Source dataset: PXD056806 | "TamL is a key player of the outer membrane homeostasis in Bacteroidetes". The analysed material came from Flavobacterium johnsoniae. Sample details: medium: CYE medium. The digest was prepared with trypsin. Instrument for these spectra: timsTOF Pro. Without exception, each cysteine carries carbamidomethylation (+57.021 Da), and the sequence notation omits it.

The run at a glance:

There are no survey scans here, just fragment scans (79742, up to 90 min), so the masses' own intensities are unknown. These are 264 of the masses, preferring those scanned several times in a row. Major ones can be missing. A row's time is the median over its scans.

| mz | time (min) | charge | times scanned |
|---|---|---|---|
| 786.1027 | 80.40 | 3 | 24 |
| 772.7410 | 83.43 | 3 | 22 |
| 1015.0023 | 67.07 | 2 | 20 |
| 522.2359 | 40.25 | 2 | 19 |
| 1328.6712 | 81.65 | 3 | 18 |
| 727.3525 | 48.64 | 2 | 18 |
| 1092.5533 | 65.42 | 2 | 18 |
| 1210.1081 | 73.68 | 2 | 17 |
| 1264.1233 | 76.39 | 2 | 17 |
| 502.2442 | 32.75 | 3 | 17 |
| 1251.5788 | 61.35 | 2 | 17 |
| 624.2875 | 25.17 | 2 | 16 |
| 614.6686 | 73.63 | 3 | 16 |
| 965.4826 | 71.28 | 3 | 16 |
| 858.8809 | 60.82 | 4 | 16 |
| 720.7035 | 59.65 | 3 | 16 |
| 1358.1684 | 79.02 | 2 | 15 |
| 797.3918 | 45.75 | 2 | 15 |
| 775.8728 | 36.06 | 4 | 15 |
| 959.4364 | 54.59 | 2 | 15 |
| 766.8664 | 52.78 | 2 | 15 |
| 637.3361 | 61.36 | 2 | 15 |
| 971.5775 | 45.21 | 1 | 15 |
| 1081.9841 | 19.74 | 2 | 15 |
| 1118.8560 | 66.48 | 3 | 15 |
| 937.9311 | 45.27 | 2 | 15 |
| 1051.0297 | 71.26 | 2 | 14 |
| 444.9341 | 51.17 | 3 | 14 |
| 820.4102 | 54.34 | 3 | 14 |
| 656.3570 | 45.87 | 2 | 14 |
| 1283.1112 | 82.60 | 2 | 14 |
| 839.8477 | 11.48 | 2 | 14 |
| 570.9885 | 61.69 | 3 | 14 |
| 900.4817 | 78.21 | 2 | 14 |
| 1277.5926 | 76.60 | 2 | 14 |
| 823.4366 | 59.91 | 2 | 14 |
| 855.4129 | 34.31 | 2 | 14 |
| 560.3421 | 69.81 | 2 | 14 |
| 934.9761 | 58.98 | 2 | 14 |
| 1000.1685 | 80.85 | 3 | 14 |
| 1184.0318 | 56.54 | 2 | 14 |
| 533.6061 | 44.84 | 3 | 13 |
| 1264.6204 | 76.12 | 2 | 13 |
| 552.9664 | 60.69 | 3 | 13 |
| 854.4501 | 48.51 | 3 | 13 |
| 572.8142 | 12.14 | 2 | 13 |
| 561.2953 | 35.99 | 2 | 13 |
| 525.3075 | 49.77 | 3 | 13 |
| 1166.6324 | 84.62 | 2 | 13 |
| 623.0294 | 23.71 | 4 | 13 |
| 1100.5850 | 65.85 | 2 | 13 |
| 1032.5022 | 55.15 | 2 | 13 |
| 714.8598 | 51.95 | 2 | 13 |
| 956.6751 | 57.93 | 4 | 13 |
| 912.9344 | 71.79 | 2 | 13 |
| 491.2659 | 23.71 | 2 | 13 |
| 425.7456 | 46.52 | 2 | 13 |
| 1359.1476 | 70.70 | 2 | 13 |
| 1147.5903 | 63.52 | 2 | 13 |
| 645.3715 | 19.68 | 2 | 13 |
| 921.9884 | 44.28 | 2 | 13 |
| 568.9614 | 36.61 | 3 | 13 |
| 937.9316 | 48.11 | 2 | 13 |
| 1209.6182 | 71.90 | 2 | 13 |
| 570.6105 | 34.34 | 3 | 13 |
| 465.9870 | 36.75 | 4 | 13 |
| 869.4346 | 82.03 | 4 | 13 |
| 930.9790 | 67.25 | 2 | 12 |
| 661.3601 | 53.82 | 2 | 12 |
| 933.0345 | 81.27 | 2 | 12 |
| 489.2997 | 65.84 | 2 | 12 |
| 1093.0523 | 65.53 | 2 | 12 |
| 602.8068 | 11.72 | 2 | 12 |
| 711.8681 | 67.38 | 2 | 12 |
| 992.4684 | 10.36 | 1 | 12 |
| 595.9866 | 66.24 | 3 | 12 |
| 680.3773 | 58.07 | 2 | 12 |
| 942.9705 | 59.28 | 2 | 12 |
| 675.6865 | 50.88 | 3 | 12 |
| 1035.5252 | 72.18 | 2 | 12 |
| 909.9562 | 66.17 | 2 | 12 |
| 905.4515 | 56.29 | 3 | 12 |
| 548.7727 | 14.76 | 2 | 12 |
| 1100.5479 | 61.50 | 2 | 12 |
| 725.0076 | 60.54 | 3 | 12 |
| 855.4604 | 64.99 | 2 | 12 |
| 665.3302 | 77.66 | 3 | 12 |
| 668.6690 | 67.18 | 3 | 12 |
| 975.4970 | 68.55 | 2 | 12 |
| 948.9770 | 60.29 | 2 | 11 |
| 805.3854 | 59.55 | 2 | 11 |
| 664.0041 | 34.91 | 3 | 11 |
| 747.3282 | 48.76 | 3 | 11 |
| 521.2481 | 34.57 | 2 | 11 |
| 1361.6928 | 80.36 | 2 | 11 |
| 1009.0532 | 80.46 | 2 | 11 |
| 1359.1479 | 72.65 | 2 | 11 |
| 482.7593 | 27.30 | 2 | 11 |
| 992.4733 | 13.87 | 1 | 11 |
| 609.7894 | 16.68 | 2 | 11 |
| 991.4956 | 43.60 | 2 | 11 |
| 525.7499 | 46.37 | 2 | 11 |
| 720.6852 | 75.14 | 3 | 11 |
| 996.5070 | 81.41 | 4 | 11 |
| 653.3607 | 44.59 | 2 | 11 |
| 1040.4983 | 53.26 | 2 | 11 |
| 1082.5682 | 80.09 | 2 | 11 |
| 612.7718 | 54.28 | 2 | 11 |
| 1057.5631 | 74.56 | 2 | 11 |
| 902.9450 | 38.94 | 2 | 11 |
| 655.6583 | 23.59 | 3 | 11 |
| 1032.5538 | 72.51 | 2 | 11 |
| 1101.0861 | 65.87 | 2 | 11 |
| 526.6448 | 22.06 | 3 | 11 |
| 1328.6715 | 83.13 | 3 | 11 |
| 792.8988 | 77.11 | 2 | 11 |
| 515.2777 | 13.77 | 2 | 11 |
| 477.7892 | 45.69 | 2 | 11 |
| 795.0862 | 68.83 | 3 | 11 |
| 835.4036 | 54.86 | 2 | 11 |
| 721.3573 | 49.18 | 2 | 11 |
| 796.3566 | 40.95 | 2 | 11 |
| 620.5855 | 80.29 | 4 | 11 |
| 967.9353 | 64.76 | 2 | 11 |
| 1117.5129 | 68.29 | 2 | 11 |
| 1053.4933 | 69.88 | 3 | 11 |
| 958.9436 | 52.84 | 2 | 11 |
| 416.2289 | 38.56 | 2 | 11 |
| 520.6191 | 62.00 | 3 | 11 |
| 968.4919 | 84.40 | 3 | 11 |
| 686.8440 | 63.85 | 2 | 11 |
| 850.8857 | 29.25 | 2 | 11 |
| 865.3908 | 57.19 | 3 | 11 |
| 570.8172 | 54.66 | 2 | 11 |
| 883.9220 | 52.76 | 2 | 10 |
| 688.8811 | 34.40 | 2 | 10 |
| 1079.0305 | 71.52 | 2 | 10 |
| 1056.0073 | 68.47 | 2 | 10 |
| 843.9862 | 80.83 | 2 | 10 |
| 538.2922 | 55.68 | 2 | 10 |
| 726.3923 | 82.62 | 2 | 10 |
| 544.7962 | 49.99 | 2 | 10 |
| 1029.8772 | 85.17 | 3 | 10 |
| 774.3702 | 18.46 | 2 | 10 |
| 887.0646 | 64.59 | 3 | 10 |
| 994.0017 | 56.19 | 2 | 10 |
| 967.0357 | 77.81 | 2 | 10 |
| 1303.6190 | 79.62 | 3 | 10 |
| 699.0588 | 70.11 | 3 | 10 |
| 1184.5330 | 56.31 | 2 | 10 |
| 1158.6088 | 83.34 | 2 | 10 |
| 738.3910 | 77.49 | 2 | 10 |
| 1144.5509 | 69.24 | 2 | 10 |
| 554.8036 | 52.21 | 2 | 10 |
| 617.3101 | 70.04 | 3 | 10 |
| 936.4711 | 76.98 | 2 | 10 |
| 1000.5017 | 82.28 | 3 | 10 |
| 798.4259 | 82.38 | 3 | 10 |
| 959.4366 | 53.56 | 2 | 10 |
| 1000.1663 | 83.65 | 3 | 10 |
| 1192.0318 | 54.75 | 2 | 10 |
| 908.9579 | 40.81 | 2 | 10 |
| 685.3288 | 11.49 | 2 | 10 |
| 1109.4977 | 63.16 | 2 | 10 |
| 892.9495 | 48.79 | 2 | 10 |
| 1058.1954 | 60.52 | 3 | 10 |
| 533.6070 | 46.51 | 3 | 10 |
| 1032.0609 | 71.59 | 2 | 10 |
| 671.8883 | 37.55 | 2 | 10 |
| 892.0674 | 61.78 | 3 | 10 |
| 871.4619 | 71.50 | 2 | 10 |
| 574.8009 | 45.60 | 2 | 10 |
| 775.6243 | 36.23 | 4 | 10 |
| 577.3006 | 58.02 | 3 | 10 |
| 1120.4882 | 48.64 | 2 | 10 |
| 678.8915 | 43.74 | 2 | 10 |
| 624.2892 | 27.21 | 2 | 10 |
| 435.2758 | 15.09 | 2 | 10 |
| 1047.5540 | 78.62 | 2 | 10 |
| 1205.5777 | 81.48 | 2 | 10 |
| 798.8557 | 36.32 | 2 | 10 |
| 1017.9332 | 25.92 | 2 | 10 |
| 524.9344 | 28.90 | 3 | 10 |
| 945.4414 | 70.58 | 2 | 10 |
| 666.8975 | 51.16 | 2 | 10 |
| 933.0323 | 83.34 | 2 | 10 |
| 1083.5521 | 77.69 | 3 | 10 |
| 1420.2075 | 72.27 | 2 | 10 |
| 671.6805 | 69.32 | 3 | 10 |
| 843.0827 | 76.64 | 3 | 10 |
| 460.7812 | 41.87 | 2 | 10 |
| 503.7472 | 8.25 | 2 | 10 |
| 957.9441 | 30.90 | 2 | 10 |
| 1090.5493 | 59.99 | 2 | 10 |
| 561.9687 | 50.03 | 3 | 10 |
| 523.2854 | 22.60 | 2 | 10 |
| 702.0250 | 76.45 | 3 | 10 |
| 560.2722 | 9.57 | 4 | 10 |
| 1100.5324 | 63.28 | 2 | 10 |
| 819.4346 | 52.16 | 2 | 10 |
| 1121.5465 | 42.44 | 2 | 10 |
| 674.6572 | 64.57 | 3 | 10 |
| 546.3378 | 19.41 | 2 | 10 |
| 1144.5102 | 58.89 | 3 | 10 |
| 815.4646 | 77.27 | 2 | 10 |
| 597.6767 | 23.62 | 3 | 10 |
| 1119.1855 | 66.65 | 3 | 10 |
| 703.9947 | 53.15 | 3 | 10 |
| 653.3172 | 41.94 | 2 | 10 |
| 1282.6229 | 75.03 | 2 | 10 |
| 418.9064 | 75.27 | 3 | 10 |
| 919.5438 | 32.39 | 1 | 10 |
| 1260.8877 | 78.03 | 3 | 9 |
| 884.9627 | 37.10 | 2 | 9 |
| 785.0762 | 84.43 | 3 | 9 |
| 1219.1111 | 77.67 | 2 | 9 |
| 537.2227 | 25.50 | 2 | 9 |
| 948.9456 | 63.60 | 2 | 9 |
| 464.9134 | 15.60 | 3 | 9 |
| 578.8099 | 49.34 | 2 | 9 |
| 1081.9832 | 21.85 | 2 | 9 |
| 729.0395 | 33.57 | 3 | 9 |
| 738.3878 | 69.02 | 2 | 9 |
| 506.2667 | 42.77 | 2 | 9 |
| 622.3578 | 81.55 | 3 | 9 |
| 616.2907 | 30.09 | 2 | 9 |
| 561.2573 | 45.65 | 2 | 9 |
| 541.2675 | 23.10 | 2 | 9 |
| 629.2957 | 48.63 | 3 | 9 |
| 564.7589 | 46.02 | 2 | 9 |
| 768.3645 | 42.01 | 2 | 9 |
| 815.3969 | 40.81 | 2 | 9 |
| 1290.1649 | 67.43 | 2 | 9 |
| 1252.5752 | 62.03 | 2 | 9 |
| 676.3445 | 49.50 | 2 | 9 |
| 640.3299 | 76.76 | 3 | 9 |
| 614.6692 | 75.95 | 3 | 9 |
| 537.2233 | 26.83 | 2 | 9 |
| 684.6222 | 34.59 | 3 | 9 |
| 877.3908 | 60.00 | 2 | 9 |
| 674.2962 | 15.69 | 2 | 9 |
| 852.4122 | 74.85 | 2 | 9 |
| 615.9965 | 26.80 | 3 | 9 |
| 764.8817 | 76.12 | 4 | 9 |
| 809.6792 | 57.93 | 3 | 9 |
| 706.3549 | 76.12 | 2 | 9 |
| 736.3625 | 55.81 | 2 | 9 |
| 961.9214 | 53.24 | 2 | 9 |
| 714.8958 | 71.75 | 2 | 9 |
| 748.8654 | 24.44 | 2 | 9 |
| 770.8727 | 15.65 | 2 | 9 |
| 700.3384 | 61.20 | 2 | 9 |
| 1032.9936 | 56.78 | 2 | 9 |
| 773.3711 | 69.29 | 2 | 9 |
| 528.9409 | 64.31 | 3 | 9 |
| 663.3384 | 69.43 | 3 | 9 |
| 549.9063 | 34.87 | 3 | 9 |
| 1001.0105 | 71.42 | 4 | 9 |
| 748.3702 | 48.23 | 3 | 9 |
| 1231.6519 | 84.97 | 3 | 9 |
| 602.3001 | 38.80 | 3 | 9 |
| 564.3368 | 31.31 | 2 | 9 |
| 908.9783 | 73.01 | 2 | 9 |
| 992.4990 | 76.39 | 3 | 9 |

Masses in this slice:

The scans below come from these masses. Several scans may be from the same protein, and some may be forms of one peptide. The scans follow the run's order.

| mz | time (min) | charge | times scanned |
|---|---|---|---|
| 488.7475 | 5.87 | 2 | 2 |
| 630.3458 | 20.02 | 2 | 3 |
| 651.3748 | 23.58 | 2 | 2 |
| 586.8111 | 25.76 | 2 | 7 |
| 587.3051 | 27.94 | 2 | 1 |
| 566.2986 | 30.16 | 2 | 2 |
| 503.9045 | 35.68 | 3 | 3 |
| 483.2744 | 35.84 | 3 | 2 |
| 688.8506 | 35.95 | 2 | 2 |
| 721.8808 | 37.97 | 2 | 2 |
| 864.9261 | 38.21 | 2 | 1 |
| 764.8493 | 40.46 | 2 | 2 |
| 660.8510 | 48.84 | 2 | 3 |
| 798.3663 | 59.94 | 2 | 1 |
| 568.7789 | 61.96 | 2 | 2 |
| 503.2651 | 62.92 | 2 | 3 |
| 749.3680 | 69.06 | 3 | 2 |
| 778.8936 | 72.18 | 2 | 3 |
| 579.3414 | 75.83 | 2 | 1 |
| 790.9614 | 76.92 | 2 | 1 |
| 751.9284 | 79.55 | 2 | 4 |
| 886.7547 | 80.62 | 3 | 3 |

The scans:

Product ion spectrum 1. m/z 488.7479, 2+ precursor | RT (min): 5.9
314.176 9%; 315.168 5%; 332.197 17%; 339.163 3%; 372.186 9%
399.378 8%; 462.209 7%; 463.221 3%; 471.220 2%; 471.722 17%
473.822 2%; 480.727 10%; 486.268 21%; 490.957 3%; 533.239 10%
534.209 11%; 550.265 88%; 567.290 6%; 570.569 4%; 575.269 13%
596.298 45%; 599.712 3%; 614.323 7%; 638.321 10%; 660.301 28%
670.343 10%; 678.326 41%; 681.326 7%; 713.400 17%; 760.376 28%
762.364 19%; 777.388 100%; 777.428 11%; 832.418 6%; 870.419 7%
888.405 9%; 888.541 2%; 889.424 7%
Identified fragments:
332.197: y3
550.265: y5
678.326: y6
777.388: y7
315.168: y3-NH3
462.209: y4-NH3
486.268: y5-CH4SO
533.239: y5-NH3
614.323: y6-CH4SO
760.376: y7-NH3
Interpretation: AQVQAM[+15.9949]QGK - confident
From: Chromosome partitioning protein ParA (SAMN05444388_10241, A0A1M6XSP6)

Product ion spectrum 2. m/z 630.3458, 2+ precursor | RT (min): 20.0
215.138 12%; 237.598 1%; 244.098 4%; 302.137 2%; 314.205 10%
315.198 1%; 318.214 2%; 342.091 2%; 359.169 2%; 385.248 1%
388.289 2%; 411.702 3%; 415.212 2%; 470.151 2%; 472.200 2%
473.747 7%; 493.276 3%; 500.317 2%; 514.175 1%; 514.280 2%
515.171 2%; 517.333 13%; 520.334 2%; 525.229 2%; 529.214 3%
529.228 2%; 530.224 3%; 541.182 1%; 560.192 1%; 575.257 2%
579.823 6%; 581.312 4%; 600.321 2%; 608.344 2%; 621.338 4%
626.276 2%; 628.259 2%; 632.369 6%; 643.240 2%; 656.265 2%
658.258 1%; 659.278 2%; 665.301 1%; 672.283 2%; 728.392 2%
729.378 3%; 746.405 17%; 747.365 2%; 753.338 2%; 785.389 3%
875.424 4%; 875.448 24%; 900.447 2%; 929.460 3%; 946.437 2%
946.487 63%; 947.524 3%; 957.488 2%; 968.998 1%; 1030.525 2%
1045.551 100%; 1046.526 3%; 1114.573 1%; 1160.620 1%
Identified fragments:
388.289: y3
517.333: y4
632.369: y5
746.405: y6
875.448: y7
946.487: y8
473.747: y8^2
1045.551: y9
579.823: y10^2
215.138: b2
314.205: b3
385.248: b4
514.280: b5
500.317: y4-NH3
728.392: y6-H2O
729.378: y6-NH3
929.460: y8-NH3
621.338: precursor-H2O^2
Interpretation: TLVAENDELKK - confident
From: Chromosome partitioning protein ParA (SAMN05444388_10241, A0A1M6XSP6)

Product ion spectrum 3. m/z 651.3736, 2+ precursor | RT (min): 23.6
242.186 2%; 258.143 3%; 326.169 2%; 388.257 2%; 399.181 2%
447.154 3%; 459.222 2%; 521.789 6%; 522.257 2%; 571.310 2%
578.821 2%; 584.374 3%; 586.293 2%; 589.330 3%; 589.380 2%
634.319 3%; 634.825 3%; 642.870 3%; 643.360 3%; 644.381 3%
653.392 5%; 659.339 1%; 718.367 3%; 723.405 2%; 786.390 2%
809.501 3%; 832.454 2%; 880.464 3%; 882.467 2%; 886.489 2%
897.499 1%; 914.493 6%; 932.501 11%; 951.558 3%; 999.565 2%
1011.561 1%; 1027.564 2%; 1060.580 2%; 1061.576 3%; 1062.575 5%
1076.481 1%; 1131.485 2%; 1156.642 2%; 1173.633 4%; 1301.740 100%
Identified fragments:
388.257: y3
589.330: y5
718.367: y6
932.501: y8
1060.580: y9
1173.633: y10
242.186: b2
584.374: b5
914.493: b8
1027.564: b9
258.143: y2-NH3
571.310: y5-H2O
521.789: y9-H2O^2
1156.642: y10-NH3
578.821: y10-NH3^2
642.870: precursor-NH3^2
1301.740: precursor
Interpretation: KLQTIENSIQK - confident
From: Glyoxalase (SAMN05444388_110141, A0A1M5SUF9)

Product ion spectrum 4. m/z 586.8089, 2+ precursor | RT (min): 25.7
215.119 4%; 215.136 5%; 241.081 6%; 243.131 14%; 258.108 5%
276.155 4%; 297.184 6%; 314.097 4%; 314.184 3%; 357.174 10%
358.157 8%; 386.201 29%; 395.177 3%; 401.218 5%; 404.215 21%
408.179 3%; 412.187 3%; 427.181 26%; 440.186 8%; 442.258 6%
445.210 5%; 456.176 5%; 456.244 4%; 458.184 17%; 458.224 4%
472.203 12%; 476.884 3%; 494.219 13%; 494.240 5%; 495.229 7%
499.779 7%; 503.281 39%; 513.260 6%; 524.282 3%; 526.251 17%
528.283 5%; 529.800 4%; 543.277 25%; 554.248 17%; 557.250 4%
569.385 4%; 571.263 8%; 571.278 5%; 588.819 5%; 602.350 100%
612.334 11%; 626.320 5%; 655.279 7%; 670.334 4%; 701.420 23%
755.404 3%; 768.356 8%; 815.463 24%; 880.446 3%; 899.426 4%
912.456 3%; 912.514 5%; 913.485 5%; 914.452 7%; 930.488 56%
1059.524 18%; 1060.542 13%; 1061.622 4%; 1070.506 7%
Identified fragments:
276.155: y2
404.215: y3
503.281: y4
602.350: y5
701.420: y6
815.463: y7
930.488: y8
1059.524: y9
243.131: b2
358.157: b3
472.203: b4
571.278: b5
670.334: b6
386.201: y3-H2O
554.248: b5-NH3
880.446: b8-NH3
215.136: a2
543.277: a5
258.108: QE internal
357.174: VQE internal
456.244: VVQE internal
Interpretation: LEDNVVVQEK - confident
From: Xaa-Pro aminopeptidase (SAMN05444388_109128, A0A1M5S5B0)

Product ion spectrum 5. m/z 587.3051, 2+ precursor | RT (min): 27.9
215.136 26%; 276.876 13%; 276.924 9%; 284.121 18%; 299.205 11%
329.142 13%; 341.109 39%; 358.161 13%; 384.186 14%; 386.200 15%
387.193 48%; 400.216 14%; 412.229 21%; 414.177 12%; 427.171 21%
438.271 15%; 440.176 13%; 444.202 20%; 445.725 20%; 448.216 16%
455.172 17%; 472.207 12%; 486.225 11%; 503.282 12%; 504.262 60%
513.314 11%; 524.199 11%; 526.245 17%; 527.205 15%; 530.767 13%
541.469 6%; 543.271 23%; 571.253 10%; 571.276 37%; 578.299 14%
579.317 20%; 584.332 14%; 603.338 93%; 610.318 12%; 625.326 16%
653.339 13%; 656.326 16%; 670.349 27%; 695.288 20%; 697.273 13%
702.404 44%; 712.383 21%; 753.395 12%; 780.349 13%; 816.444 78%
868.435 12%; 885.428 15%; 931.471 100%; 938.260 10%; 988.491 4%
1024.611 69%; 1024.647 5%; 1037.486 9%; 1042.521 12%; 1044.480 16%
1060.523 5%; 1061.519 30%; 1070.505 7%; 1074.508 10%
Relative to scan 4, this peptide measures about 0.99 Da heavier. The peaks in common include that scan's b3, b4, b5 and b6. Moved by the same mass: scan 4's y4 to 504.262, y5 to 603.338, y6 to 702.404, y7 to 816.444, y8 to 931.471.
Identified fragments:
504.262: y4
603.338: y5
702.404: y6
816.444: y7
931.471: y8
1060.523: y9
530.767: y9^2
358.161: b3
472.207: b4
571.276: b5
670.349: b6
387.193: y3-H2O
400.216: y7-NH3^2
1042.521: y9-H2O
455.172: b4-NH3
215.136: a2
578.299: precursor-H2O^2
Interpretation: LEDNVVVQ[+0.9840]EK - fairly confident
From: Xaa-Pro aminopeptidase (SAMN05444388_109128, A0A1M5S5B0)

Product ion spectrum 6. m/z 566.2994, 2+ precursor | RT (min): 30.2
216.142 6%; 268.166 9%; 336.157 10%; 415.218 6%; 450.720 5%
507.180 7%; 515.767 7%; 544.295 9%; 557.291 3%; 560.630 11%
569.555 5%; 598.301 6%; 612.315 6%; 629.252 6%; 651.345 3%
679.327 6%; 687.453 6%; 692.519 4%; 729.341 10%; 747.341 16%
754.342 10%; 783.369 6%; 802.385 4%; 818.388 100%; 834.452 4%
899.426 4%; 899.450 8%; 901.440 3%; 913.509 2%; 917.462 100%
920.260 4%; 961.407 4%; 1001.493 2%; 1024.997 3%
Against scan 2, this peptide measures about 128.09 Da lighter. Shifted by that mass, divided by the ion's charge: scan 2's y7 to 747.341 (y6 here), y8 to 818.388 (y7 here), y9 to 917.462 (y8 here), y10^2 to 515.767 (y9^2 here).
Identified fragments:
747.341: y6
818.388: y7
917.462: y8
515.767: y9^2
729.341: y6-H2O
899.450: y8-H2O
450.720: y8-NH3^2
557.291: precursor-H2O^2
Interpretation: TLVAENDELK - fairly confident
From: Chromosome partitioning protein ParA (SAMN05444388_10241, A0A1M6XSP6)

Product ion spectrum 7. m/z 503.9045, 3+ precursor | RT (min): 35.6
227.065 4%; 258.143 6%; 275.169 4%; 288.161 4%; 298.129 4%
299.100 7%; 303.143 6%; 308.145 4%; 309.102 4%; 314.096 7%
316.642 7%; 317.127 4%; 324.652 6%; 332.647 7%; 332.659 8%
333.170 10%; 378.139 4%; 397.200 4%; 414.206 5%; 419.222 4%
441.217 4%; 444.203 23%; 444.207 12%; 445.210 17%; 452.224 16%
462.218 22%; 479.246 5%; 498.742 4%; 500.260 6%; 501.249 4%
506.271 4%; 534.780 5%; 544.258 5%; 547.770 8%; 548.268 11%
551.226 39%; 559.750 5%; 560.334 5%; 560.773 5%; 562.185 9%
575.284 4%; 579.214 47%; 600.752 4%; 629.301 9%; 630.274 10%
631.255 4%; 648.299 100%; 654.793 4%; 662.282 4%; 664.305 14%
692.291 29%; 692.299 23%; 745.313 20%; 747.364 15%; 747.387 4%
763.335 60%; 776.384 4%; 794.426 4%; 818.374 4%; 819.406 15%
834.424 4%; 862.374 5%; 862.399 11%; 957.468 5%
Identified fragments:
462.218: y4
648.299: y5
324.652: y5^2
747.364: y6
534.780: y9^2
579.214: b5
692.299: b6
763.335: b7
862.399: b8
258.143: y2-H2O
444.207: y4-H2O
562.185: b5-NH3
664.305: a6
Interpretation: ET[-18.0106]NDHIAVWEGEK - tentative; or ETND[-18.0106]HIAVWEGEK - doubtful; or E[-18.0106]TNDHIAVWEGEK - doubtful
The fragments leave the site open.
From: Xaa-Pro aminopeptidase (SAMN05444388_109128, A0A1M5S5B0)

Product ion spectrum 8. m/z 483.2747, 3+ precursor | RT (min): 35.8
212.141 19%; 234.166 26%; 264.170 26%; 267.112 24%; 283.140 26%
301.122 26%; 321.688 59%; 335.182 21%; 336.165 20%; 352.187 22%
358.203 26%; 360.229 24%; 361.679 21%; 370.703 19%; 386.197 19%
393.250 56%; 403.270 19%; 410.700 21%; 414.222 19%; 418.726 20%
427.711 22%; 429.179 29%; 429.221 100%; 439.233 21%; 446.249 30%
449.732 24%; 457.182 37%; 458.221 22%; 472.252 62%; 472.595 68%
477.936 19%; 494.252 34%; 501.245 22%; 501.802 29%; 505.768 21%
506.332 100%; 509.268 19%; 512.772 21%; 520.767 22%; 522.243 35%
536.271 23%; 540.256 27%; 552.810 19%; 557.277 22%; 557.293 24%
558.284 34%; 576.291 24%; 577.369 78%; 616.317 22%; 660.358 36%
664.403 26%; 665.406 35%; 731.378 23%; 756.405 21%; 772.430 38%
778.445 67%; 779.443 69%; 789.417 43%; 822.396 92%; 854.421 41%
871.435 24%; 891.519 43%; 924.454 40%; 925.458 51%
Identified fragments:
393.250: y3
506.332: y4
577.369: y5
664.403: y6
778.445: y7
891.519: y8
660.358: y11^2
429.221: b3
557.277: b4
871.435: b7
540.256: b4-NH3
854.421: b7-NH3
427.711: b7-NH3^2
924.454: b8-H2O
925.458: b8-NH3
264.170: a2
360.229: LFV internal
Interpretation: KYHQINSALFVK - confident
From: Xaa-Pro aminopeptidase (SAMN05444388_109128, A0A1M5S5B0)

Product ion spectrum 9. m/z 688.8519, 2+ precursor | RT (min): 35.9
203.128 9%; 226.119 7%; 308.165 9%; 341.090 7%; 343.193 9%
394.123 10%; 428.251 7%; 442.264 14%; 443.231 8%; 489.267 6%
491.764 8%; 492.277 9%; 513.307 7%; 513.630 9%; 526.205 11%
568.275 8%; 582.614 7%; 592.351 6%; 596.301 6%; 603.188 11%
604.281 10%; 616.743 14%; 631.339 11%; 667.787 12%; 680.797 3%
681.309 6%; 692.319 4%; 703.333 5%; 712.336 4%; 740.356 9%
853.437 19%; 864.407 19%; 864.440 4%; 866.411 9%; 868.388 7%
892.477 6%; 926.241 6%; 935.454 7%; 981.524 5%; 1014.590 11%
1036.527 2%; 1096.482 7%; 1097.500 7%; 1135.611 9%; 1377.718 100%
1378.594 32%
Identified fragments:
489.267: y4
604.281: y5
864.407: y7
935.454: y8
631.339: y11^2
343.193: b3
442.264: b4
513.307: b5
226.119: b2-H2O
Interpretation: DKVVALM[+15.9949]DDLNK - fairly confident
From: Chromosome partitioning protein ParA (SAMN05444388_10241, A0A1M6XSP6)

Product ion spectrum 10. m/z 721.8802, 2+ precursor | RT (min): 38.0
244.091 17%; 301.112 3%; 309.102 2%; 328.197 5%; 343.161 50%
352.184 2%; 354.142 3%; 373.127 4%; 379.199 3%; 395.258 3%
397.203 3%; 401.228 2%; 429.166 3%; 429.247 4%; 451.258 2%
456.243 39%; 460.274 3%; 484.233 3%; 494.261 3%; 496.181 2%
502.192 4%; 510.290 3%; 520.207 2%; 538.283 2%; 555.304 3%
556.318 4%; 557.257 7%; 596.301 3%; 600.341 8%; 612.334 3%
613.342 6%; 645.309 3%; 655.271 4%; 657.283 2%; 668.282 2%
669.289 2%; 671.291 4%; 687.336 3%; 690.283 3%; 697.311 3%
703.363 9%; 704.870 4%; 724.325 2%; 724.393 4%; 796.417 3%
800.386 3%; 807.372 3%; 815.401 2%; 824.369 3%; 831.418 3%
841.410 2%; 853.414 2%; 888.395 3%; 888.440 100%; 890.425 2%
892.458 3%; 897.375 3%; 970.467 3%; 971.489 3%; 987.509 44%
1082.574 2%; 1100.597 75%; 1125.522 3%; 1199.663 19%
Identified fragments:
460.274: y4
703.363: y6
352.184: y6^2
831.418: y7
888.440: y8
987.509: y9
494.261: y9^2
1100.597: y10
1199.663: y11
600.341: y11^2
244.091: b2
343.161: b3
456.243: b4
555.304: b5
612.334: b6
970.467: y9-NH3
1082.574: y10-H2O
538.283: b5-NH3
Interpretation: NEVLVGQNEELAK - confident
From: Chromosome partitioning protein ParA (SAMN05444388_10241, A0A1M6XSP6)

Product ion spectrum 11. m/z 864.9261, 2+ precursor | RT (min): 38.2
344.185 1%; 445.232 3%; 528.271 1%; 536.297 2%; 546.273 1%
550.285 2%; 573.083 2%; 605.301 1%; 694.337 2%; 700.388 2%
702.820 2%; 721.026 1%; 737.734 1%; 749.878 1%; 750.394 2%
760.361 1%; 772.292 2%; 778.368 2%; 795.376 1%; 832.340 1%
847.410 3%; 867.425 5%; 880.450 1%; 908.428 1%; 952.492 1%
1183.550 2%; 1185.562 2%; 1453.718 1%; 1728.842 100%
Identified fragments:
1183.550: y10
749.878: y13^2
344.185: b3
445.232: b4
546.273: b5
778.368: b7
528.271: b5-H2O
760.361: b7-H2O
1728.842: precursor
Interpretation: TELTTTMTEKESVMK - fairly confident
From: Chromosome partitioning protein ParA (SAMN05444388_10241, A0A1M6XSP6)

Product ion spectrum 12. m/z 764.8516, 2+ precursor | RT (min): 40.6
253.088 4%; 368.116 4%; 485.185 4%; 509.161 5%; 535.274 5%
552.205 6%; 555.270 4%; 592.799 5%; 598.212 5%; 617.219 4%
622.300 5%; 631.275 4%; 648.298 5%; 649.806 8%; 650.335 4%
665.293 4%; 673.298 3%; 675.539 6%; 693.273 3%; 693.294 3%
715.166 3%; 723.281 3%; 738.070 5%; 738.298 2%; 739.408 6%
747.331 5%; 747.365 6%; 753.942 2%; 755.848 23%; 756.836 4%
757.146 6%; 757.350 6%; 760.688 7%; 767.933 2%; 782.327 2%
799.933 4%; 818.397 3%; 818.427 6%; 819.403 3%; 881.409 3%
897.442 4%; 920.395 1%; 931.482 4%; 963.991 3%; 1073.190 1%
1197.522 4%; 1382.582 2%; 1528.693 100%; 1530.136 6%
Identified fragments:
648.298: y5
747.365: y6
818.397: y7
931.482: y8
649.806: y11^2
598.212: b5
782.327: b7
881.409: b8
1382.582: b12
631.275: y5-NH3
693.294: b6-H2O
755.848: precursor-H2O^2
1528.693: precursor
819.403: y7+i
Interpretation: ETN[+0.9840]DHIAVWEGEK - fairly confident
From: Xaa-Pro aminopeptidase (SAMN05444388_109128, A0A1M5S5B0)

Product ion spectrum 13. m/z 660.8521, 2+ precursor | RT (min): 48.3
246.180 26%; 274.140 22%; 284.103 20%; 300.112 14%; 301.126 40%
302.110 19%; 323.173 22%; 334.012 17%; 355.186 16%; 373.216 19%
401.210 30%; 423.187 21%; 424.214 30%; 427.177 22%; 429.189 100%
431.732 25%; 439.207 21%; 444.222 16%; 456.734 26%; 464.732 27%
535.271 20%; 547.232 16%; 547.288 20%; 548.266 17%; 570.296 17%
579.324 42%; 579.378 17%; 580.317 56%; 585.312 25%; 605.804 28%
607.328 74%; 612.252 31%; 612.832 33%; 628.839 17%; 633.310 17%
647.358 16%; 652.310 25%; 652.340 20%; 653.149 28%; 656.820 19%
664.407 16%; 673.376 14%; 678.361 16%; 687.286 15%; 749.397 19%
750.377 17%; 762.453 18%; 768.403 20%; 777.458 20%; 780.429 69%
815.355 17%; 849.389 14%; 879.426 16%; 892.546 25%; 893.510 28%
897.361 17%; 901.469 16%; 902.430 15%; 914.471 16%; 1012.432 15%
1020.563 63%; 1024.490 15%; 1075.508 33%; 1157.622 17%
Identified fragments:
246.180: y2
664.407: y6
1020.563: y9
1157.622: y10
579.324: y10^2
301.126: b2
429.189: b3
815.355: b7
464.732: b8^2
1075.508: b9
652.340: precursor-NH3^2
Interpretation: YHQIN[+0.9840]SALFVK - fairly confident
From: Xaa-Pro aminopeptidase (SAMN05444388_109128, A0A1M5S5B0)

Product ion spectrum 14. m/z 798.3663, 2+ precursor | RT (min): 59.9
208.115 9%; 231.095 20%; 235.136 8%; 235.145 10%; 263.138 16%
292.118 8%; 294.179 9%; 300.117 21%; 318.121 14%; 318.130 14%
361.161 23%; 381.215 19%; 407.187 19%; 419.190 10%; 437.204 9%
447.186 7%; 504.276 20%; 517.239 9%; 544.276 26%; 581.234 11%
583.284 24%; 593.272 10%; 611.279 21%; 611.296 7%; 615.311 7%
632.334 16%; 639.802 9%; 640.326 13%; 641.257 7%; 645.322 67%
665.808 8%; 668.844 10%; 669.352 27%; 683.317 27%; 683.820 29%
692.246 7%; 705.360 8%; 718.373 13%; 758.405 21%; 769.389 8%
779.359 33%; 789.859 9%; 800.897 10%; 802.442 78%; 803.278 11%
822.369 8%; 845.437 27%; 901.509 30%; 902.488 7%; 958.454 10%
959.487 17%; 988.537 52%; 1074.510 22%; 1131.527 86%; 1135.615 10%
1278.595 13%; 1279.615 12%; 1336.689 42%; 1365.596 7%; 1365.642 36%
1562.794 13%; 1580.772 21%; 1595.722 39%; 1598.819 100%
Identified fragments:
294.179: y2
381.215: y3
544.276: y4
645.322: y5
758.405: y6
845.437: y7
959.487: y8
1074.510: y9
1131.527: y10
1278.595: y11
639.802: y11^2
1365.642: y12
683.317: y12^2
231.095: b2
318.130: b3
300.117: b3-H2O
447.186: b4-H2O
789.859: precursor-NH3^2
1595.722: precursor
683.820: y12^2+i
Interpretation: TESFGDNSLTYSFK - confident
From: Chromosome partitioning protein ParA (SAMN05444388_10241, A0A1M6XSP6)

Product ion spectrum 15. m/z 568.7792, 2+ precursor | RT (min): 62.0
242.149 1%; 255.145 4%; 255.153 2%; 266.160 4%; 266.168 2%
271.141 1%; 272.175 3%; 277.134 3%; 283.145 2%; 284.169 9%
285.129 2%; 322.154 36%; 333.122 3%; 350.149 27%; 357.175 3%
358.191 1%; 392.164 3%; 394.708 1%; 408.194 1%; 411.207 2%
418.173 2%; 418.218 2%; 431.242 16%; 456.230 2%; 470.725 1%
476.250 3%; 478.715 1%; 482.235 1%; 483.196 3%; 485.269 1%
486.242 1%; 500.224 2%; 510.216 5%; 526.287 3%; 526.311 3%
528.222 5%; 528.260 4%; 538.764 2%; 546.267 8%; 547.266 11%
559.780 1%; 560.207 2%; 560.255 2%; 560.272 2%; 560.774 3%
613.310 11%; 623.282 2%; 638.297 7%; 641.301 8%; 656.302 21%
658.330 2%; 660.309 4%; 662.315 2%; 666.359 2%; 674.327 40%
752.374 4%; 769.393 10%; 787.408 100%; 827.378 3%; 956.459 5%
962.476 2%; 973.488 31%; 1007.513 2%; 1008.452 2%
Identified fragments:
284.169: y2
431.242: y3
546.267: y4
674.327: y5
787.408: y6
973.488: y7
350.149: b2
266.160: y2-H2O
528.260: y4-H2O
769.393: y6-H2O
956.459: y7-NH3
322.154: a2
559.780: precursor-H2O^2
560.272: precursor-NH3^2
242.149: LQ internal
357.175: LQD internal
528.222: QDFH internal
Interpretation: YWLQDFHK - confident
From: Xaa-Pro aminopeptidase (SAMN05444388_109128, A0A1M5S5B0)

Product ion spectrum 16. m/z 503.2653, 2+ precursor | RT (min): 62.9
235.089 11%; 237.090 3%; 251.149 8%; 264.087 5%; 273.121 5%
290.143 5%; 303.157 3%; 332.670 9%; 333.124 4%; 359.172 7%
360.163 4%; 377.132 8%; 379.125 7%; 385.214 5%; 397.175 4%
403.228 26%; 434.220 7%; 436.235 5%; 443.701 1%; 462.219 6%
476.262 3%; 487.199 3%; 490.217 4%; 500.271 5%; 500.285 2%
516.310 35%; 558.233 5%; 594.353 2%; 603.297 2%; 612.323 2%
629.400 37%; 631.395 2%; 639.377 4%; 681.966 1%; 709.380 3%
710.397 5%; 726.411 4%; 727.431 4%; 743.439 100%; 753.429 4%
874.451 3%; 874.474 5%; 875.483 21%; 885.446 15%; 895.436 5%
Identified fragments:
290.143: y2
403.228: y3
516.310: y4
629.400: y5
743.439: y6
874.474: y7
377.132: b3
490.217: b4
603.297: b5
273.121: y2-NH3
385.214: y3-H2O
726.411: y6-NH3
235.089: a2
462.219: a4
359.172: MNL internal
Interpretation: MMNLLIDR - confident
From: Glyoxalase (SAMN05444388_110141, A0A1M5SUF9)

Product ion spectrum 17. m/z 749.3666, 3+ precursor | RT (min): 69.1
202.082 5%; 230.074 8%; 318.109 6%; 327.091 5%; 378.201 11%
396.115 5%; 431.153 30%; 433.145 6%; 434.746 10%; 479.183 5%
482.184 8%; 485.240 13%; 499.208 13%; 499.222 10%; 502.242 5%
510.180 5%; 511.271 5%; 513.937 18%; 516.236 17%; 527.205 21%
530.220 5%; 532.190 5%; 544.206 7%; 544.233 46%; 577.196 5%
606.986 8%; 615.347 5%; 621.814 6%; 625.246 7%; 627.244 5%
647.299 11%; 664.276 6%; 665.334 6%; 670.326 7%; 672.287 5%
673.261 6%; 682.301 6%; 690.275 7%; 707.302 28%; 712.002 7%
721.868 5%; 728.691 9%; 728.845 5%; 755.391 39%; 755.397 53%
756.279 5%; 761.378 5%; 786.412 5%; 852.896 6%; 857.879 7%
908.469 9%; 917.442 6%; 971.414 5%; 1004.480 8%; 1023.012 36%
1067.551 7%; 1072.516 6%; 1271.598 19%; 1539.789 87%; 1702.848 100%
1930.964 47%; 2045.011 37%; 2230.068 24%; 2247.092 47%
Identified fragments:
511.271: y4
755.397: y6
378.201: y6^2
434.746: y7^2
621.814: y11^2
665.334: y12^2
721.868: y13^2
1539.789: y14
1702.848: y15
908.469: y16^2
1930.964: y17
2045.011: y18
1023.012: y18^2
202.082: b2
431.153: b4
544.233: b5
707.302: b6
917.442: b8
1004.480: b9
527.205: b5-NH3
690.275: b6-NH3
Interpretation: NSNDIYPISADSTLPFAQHR - confident
From: Xaa-Pro aminopeptidase (SAMN05444388_109128, A0A1M5S5B0)

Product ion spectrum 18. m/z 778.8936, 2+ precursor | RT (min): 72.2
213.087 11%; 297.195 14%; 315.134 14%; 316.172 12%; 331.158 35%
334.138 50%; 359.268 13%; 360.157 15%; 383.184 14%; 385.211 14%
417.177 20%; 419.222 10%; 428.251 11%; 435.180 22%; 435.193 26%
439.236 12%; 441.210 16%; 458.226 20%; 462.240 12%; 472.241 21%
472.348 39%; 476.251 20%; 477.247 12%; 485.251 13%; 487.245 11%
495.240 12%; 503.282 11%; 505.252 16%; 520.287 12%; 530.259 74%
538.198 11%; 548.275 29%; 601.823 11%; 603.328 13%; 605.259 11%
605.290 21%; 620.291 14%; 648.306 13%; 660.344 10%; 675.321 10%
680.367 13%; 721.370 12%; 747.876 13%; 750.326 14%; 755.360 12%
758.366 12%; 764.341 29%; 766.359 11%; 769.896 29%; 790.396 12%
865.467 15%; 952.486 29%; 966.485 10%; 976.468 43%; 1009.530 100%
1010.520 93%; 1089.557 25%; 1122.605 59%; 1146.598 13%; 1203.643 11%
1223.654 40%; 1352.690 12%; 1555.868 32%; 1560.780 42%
Identified fragments:
359.268: y3
472.348: y4
865.467: y7
952.486: y8
1009.530: y9
1122.605: y10
1223.654: y11
1352.690: y12
334.138: b3
435.193: b4
548.275: b5
605.290: b6
603.328: y11-H2O^2
417.177: b4-H2O
530.259: b5-H2O
769.896: precursor-H2O^2
Interpretation: GFETLGSDYDIIVK - confident
From: Candidate beta-glycosyltransferase Glycosyltransferase family 2 (Fjoh_0448, A5FMT3)

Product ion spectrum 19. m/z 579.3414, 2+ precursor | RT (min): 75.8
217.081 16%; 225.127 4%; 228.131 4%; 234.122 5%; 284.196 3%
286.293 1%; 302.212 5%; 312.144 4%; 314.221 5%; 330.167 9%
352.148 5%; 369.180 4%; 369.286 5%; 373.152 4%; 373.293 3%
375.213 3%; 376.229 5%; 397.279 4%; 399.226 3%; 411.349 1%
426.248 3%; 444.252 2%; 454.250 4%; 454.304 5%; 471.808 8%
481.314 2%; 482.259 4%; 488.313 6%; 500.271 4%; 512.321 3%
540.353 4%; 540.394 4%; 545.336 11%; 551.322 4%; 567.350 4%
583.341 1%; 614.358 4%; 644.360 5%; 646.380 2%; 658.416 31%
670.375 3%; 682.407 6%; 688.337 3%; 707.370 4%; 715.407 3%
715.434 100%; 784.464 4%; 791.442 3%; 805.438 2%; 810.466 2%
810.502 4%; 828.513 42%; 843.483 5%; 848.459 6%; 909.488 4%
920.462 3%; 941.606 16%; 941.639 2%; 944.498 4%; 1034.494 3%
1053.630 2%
Identified fragments:
488.313: y4
545.336: y5
658.416: y6
715.434: y7
828.513: y8
941.606: y9
217.081: b2
330.167: b3
500.271: b5
670.375: b7
810.502: y8-H2O
1053.630: y10-NH3
482.259: b5-H2O
284.196: LLG internal
397.279: LLGL internal
399.226: GLLD internal
Interpretation: SELLGLGLLDK - confident
From: Xaa-Pro aminopeptidase (SAMN05444388_109128, A0A1M5S5B0)

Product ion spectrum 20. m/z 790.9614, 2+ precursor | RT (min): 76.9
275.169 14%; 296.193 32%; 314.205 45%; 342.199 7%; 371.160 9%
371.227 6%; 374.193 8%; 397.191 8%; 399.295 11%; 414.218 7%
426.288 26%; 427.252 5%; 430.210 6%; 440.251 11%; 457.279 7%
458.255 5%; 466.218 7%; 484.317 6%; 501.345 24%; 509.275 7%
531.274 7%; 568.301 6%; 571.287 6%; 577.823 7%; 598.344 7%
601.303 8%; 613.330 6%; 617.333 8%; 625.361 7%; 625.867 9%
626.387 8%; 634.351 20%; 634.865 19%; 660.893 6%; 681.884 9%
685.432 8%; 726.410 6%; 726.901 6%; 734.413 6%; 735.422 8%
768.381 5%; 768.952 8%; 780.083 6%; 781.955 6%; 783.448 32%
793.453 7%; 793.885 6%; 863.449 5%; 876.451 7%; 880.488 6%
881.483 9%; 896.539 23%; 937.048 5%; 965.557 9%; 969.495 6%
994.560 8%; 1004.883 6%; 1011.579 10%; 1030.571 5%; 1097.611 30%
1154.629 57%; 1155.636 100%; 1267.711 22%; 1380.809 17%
Identified fragments:
1154.629: y10
577.823: y10^2
1267.711: y11
634.351: y11^2
1380.809: y12
734.413: y13^2
314.205: b3
1030.571: b10
793.453: y7-NH3
296.193: b3-H2O
625.361: b6-H2O
781.955: precursor-H2O^2
342.199: ILN[+0.9840] internal
458.255: LN[+0.9840]TK internal
Interpretation: LSILN[+0.9840]TKTSAYKLK - tentative
From: Chromosome partitioning protein ParA (SAMN05444388_10241, A0A1M6XSP6), if the peptide is right

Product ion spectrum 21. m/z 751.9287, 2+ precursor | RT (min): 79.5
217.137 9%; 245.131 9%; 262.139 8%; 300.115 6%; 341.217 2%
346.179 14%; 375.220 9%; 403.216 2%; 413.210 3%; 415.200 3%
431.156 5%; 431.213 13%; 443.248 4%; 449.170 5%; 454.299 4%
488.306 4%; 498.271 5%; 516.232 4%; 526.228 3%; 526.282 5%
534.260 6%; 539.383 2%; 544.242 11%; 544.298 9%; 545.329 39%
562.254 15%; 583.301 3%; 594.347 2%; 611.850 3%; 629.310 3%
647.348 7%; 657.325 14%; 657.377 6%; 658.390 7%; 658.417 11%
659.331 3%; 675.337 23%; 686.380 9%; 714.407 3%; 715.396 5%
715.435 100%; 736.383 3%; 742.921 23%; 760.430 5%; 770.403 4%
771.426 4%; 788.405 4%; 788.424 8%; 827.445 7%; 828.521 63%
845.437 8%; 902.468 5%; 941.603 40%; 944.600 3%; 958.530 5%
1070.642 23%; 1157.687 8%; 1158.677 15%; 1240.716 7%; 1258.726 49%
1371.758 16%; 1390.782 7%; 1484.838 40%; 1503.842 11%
Compared with scan 19, the neutral mass is about 345.17 Da heavier. Shared peaks include that scan's y4, y5, y6, y7, y8 and y9. Shifted by that mass: scan 19's b2 to 562.254 (b5 here), b3 to 675.337 (b6 here), b5 to 845.437 (b8 here).
Identified fragments:
262.139: y2
375.220: y3
488.306: y4
545.329: y5
658.417: y6
715.435: y7
828.521: y8
941.603: y9
1070.642: y10
1157.687: y11
1258.726: y12
245.131: b2
346.179: b3
562.254: b5
675.337: b6
788.424: b7
845.437: b8
958.530: b9
1240.716: y12-H2O
1371.758: y13-H2O
686.380: y13-H2O^2
415.200: b4-H2O
544.242: b5-H2O
657.325: b6-H2O
770.403: b7-H2O
827.445: b8-H2O
217.137: a2
534.260: a5
760.430: a7
742.921: precursor-H2O^2
341.217: LGLG internal
431.213: TSEL internal
443.248: SELL internal
449.170: MTSE internal
Interpretation: IMTSELLGLGLLDK - confident
From: Xaa-Pro aminopeptidase (SAMN05444388_109128, A0A1M5S5B0)

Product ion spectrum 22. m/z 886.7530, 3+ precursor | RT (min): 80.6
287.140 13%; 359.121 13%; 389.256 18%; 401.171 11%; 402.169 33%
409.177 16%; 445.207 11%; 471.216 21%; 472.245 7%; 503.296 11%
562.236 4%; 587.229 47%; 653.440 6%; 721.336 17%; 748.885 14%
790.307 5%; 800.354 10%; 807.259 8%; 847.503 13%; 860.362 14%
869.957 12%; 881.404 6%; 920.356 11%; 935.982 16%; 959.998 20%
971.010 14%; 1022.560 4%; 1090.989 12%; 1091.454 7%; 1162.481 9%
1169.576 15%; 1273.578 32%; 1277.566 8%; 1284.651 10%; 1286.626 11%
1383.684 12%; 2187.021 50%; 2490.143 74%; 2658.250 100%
Identified fragments: no ion series assigned
Interpretation: no reliable match

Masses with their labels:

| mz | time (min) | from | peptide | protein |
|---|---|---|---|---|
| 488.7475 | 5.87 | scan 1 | AQVQAM[+15.9949]QGK | Chromosome partitioning protein ParA (A0A1M6XSP6) |
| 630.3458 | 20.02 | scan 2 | TLVAENDELKK | Chromosome partitioning protein ParA (A0A1M6XSP6) |
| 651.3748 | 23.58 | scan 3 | KLQTIENSIQK | Glyoxalase (A0A1M5SUF9) |
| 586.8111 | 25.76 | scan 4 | LEDNVVVQEK | Xaa-Pro aminopeptidase (A0A1M5S5B0) |
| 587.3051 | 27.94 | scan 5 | LEDNVVVQ[+0.9840]EK | Xaa-Pro aminopeptidase (A0A1M5S5B0) |
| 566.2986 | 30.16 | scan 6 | TLVAENDELK | Chromosome partitioning protein ParA (A0A1M6XSP6) |
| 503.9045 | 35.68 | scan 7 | ET[-18.0106]NDHIAVWEGEK (site uncertain) | Xaa-Pro aminopeptidase (A0A1M5S5B0) |
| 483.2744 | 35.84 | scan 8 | KYHQINSALFVK | Xaa-Pro aminopeptidase (A0A1M5S5B0) |
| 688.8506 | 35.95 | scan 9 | DKVVALM[+15.9949]DDLNK | Chromosome partitioning protein ParA (A0A1M6XSP6) |
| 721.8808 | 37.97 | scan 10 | NEVLVGQNEELAK | Chromosome partitioning protein ParA (A0A1M6XSP6) |
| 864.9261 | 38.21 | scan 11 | TELTTTMTEKESVMK | Chromosome partitioning protein ParA (A0A1M6XSP6) |
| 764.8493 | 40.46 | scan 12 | ETN[+0.9840]DHIAVWEGEK | Xaa-Pro aminopeptidase (A0A1M5S5B0) |
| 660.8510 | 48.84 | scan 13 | YHQIN[+0.9840]SALFVK | Xaa-Pro aminopeptidase (A0A1M5S5B0) |
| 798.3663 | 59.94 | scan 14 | TESFGDNSLTYSFK | Chromosome partitioning protein ParA (A0A1M6XSP6) |
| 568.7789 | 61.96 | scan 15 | YWLQDFHK | Xaa-Pro aminopeptidase (A0A1M5S5B0) |
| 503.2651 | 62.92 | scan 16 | MMNLLIDR | Glyoxalase (A0A1M5SUF9) |
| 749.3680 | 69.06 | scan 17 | NSNDIYPISADSTLPFAQHR | Xaa-Pro aminopeptidase (A0A1M5S5B0) |
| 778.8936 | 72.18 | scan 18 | GFETLGSDYDIIVK | Candidate beta-glycosyltransferase Glycosyltransferase family 2 (A5FMT3) |
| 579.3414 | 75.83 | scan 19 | SELLGLGLLDK | Xaa-Pro aminopeptidase (A0A1M5S5B0) |
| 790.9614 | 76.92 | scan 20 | LSILN[+0.9840]TKTSAYKLK (uncertain) | Chromosome partitioning protein ParA (A0A1M6XSP6), if the peptide is right |
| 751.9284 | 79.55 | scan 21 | IMTSELLGLGLLDK | Xaa-Pro aminopeptidase (A0A1M5S5B0) |
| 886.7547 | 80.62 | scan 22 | unassigned | - |

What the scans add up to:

- Scans 1, 2, 6, 9, 10, 11 and 14: 7 peptides of Chromosome partitioning protein ParA (SAMN05444388_10241, A0A1M6XSP6). These scans cover residues 42-56, 84-95, 105-113, 116-126, 149-161 and 235-248 of its 293 residues. Scan 20 may belong here too.
- Scans 3 and 16: 2 peptides of Glyoxalase (SAMN05444388_110141, A0A1M5SUF9). These scans cover residues 68-78 and 113-120 of its 135 residues.
- Scans 4, 5, 7, 8, 12, 13, 15, 17, 19 and 21: 8 peptides of Xaa-Pro aminopeptidase (SAMN05444388_109128, A0A1M5S5B0). These scans cover residues 2-13, 31-50, 84-96, 112-119, 323-336 and 398-407 of its 430 residues.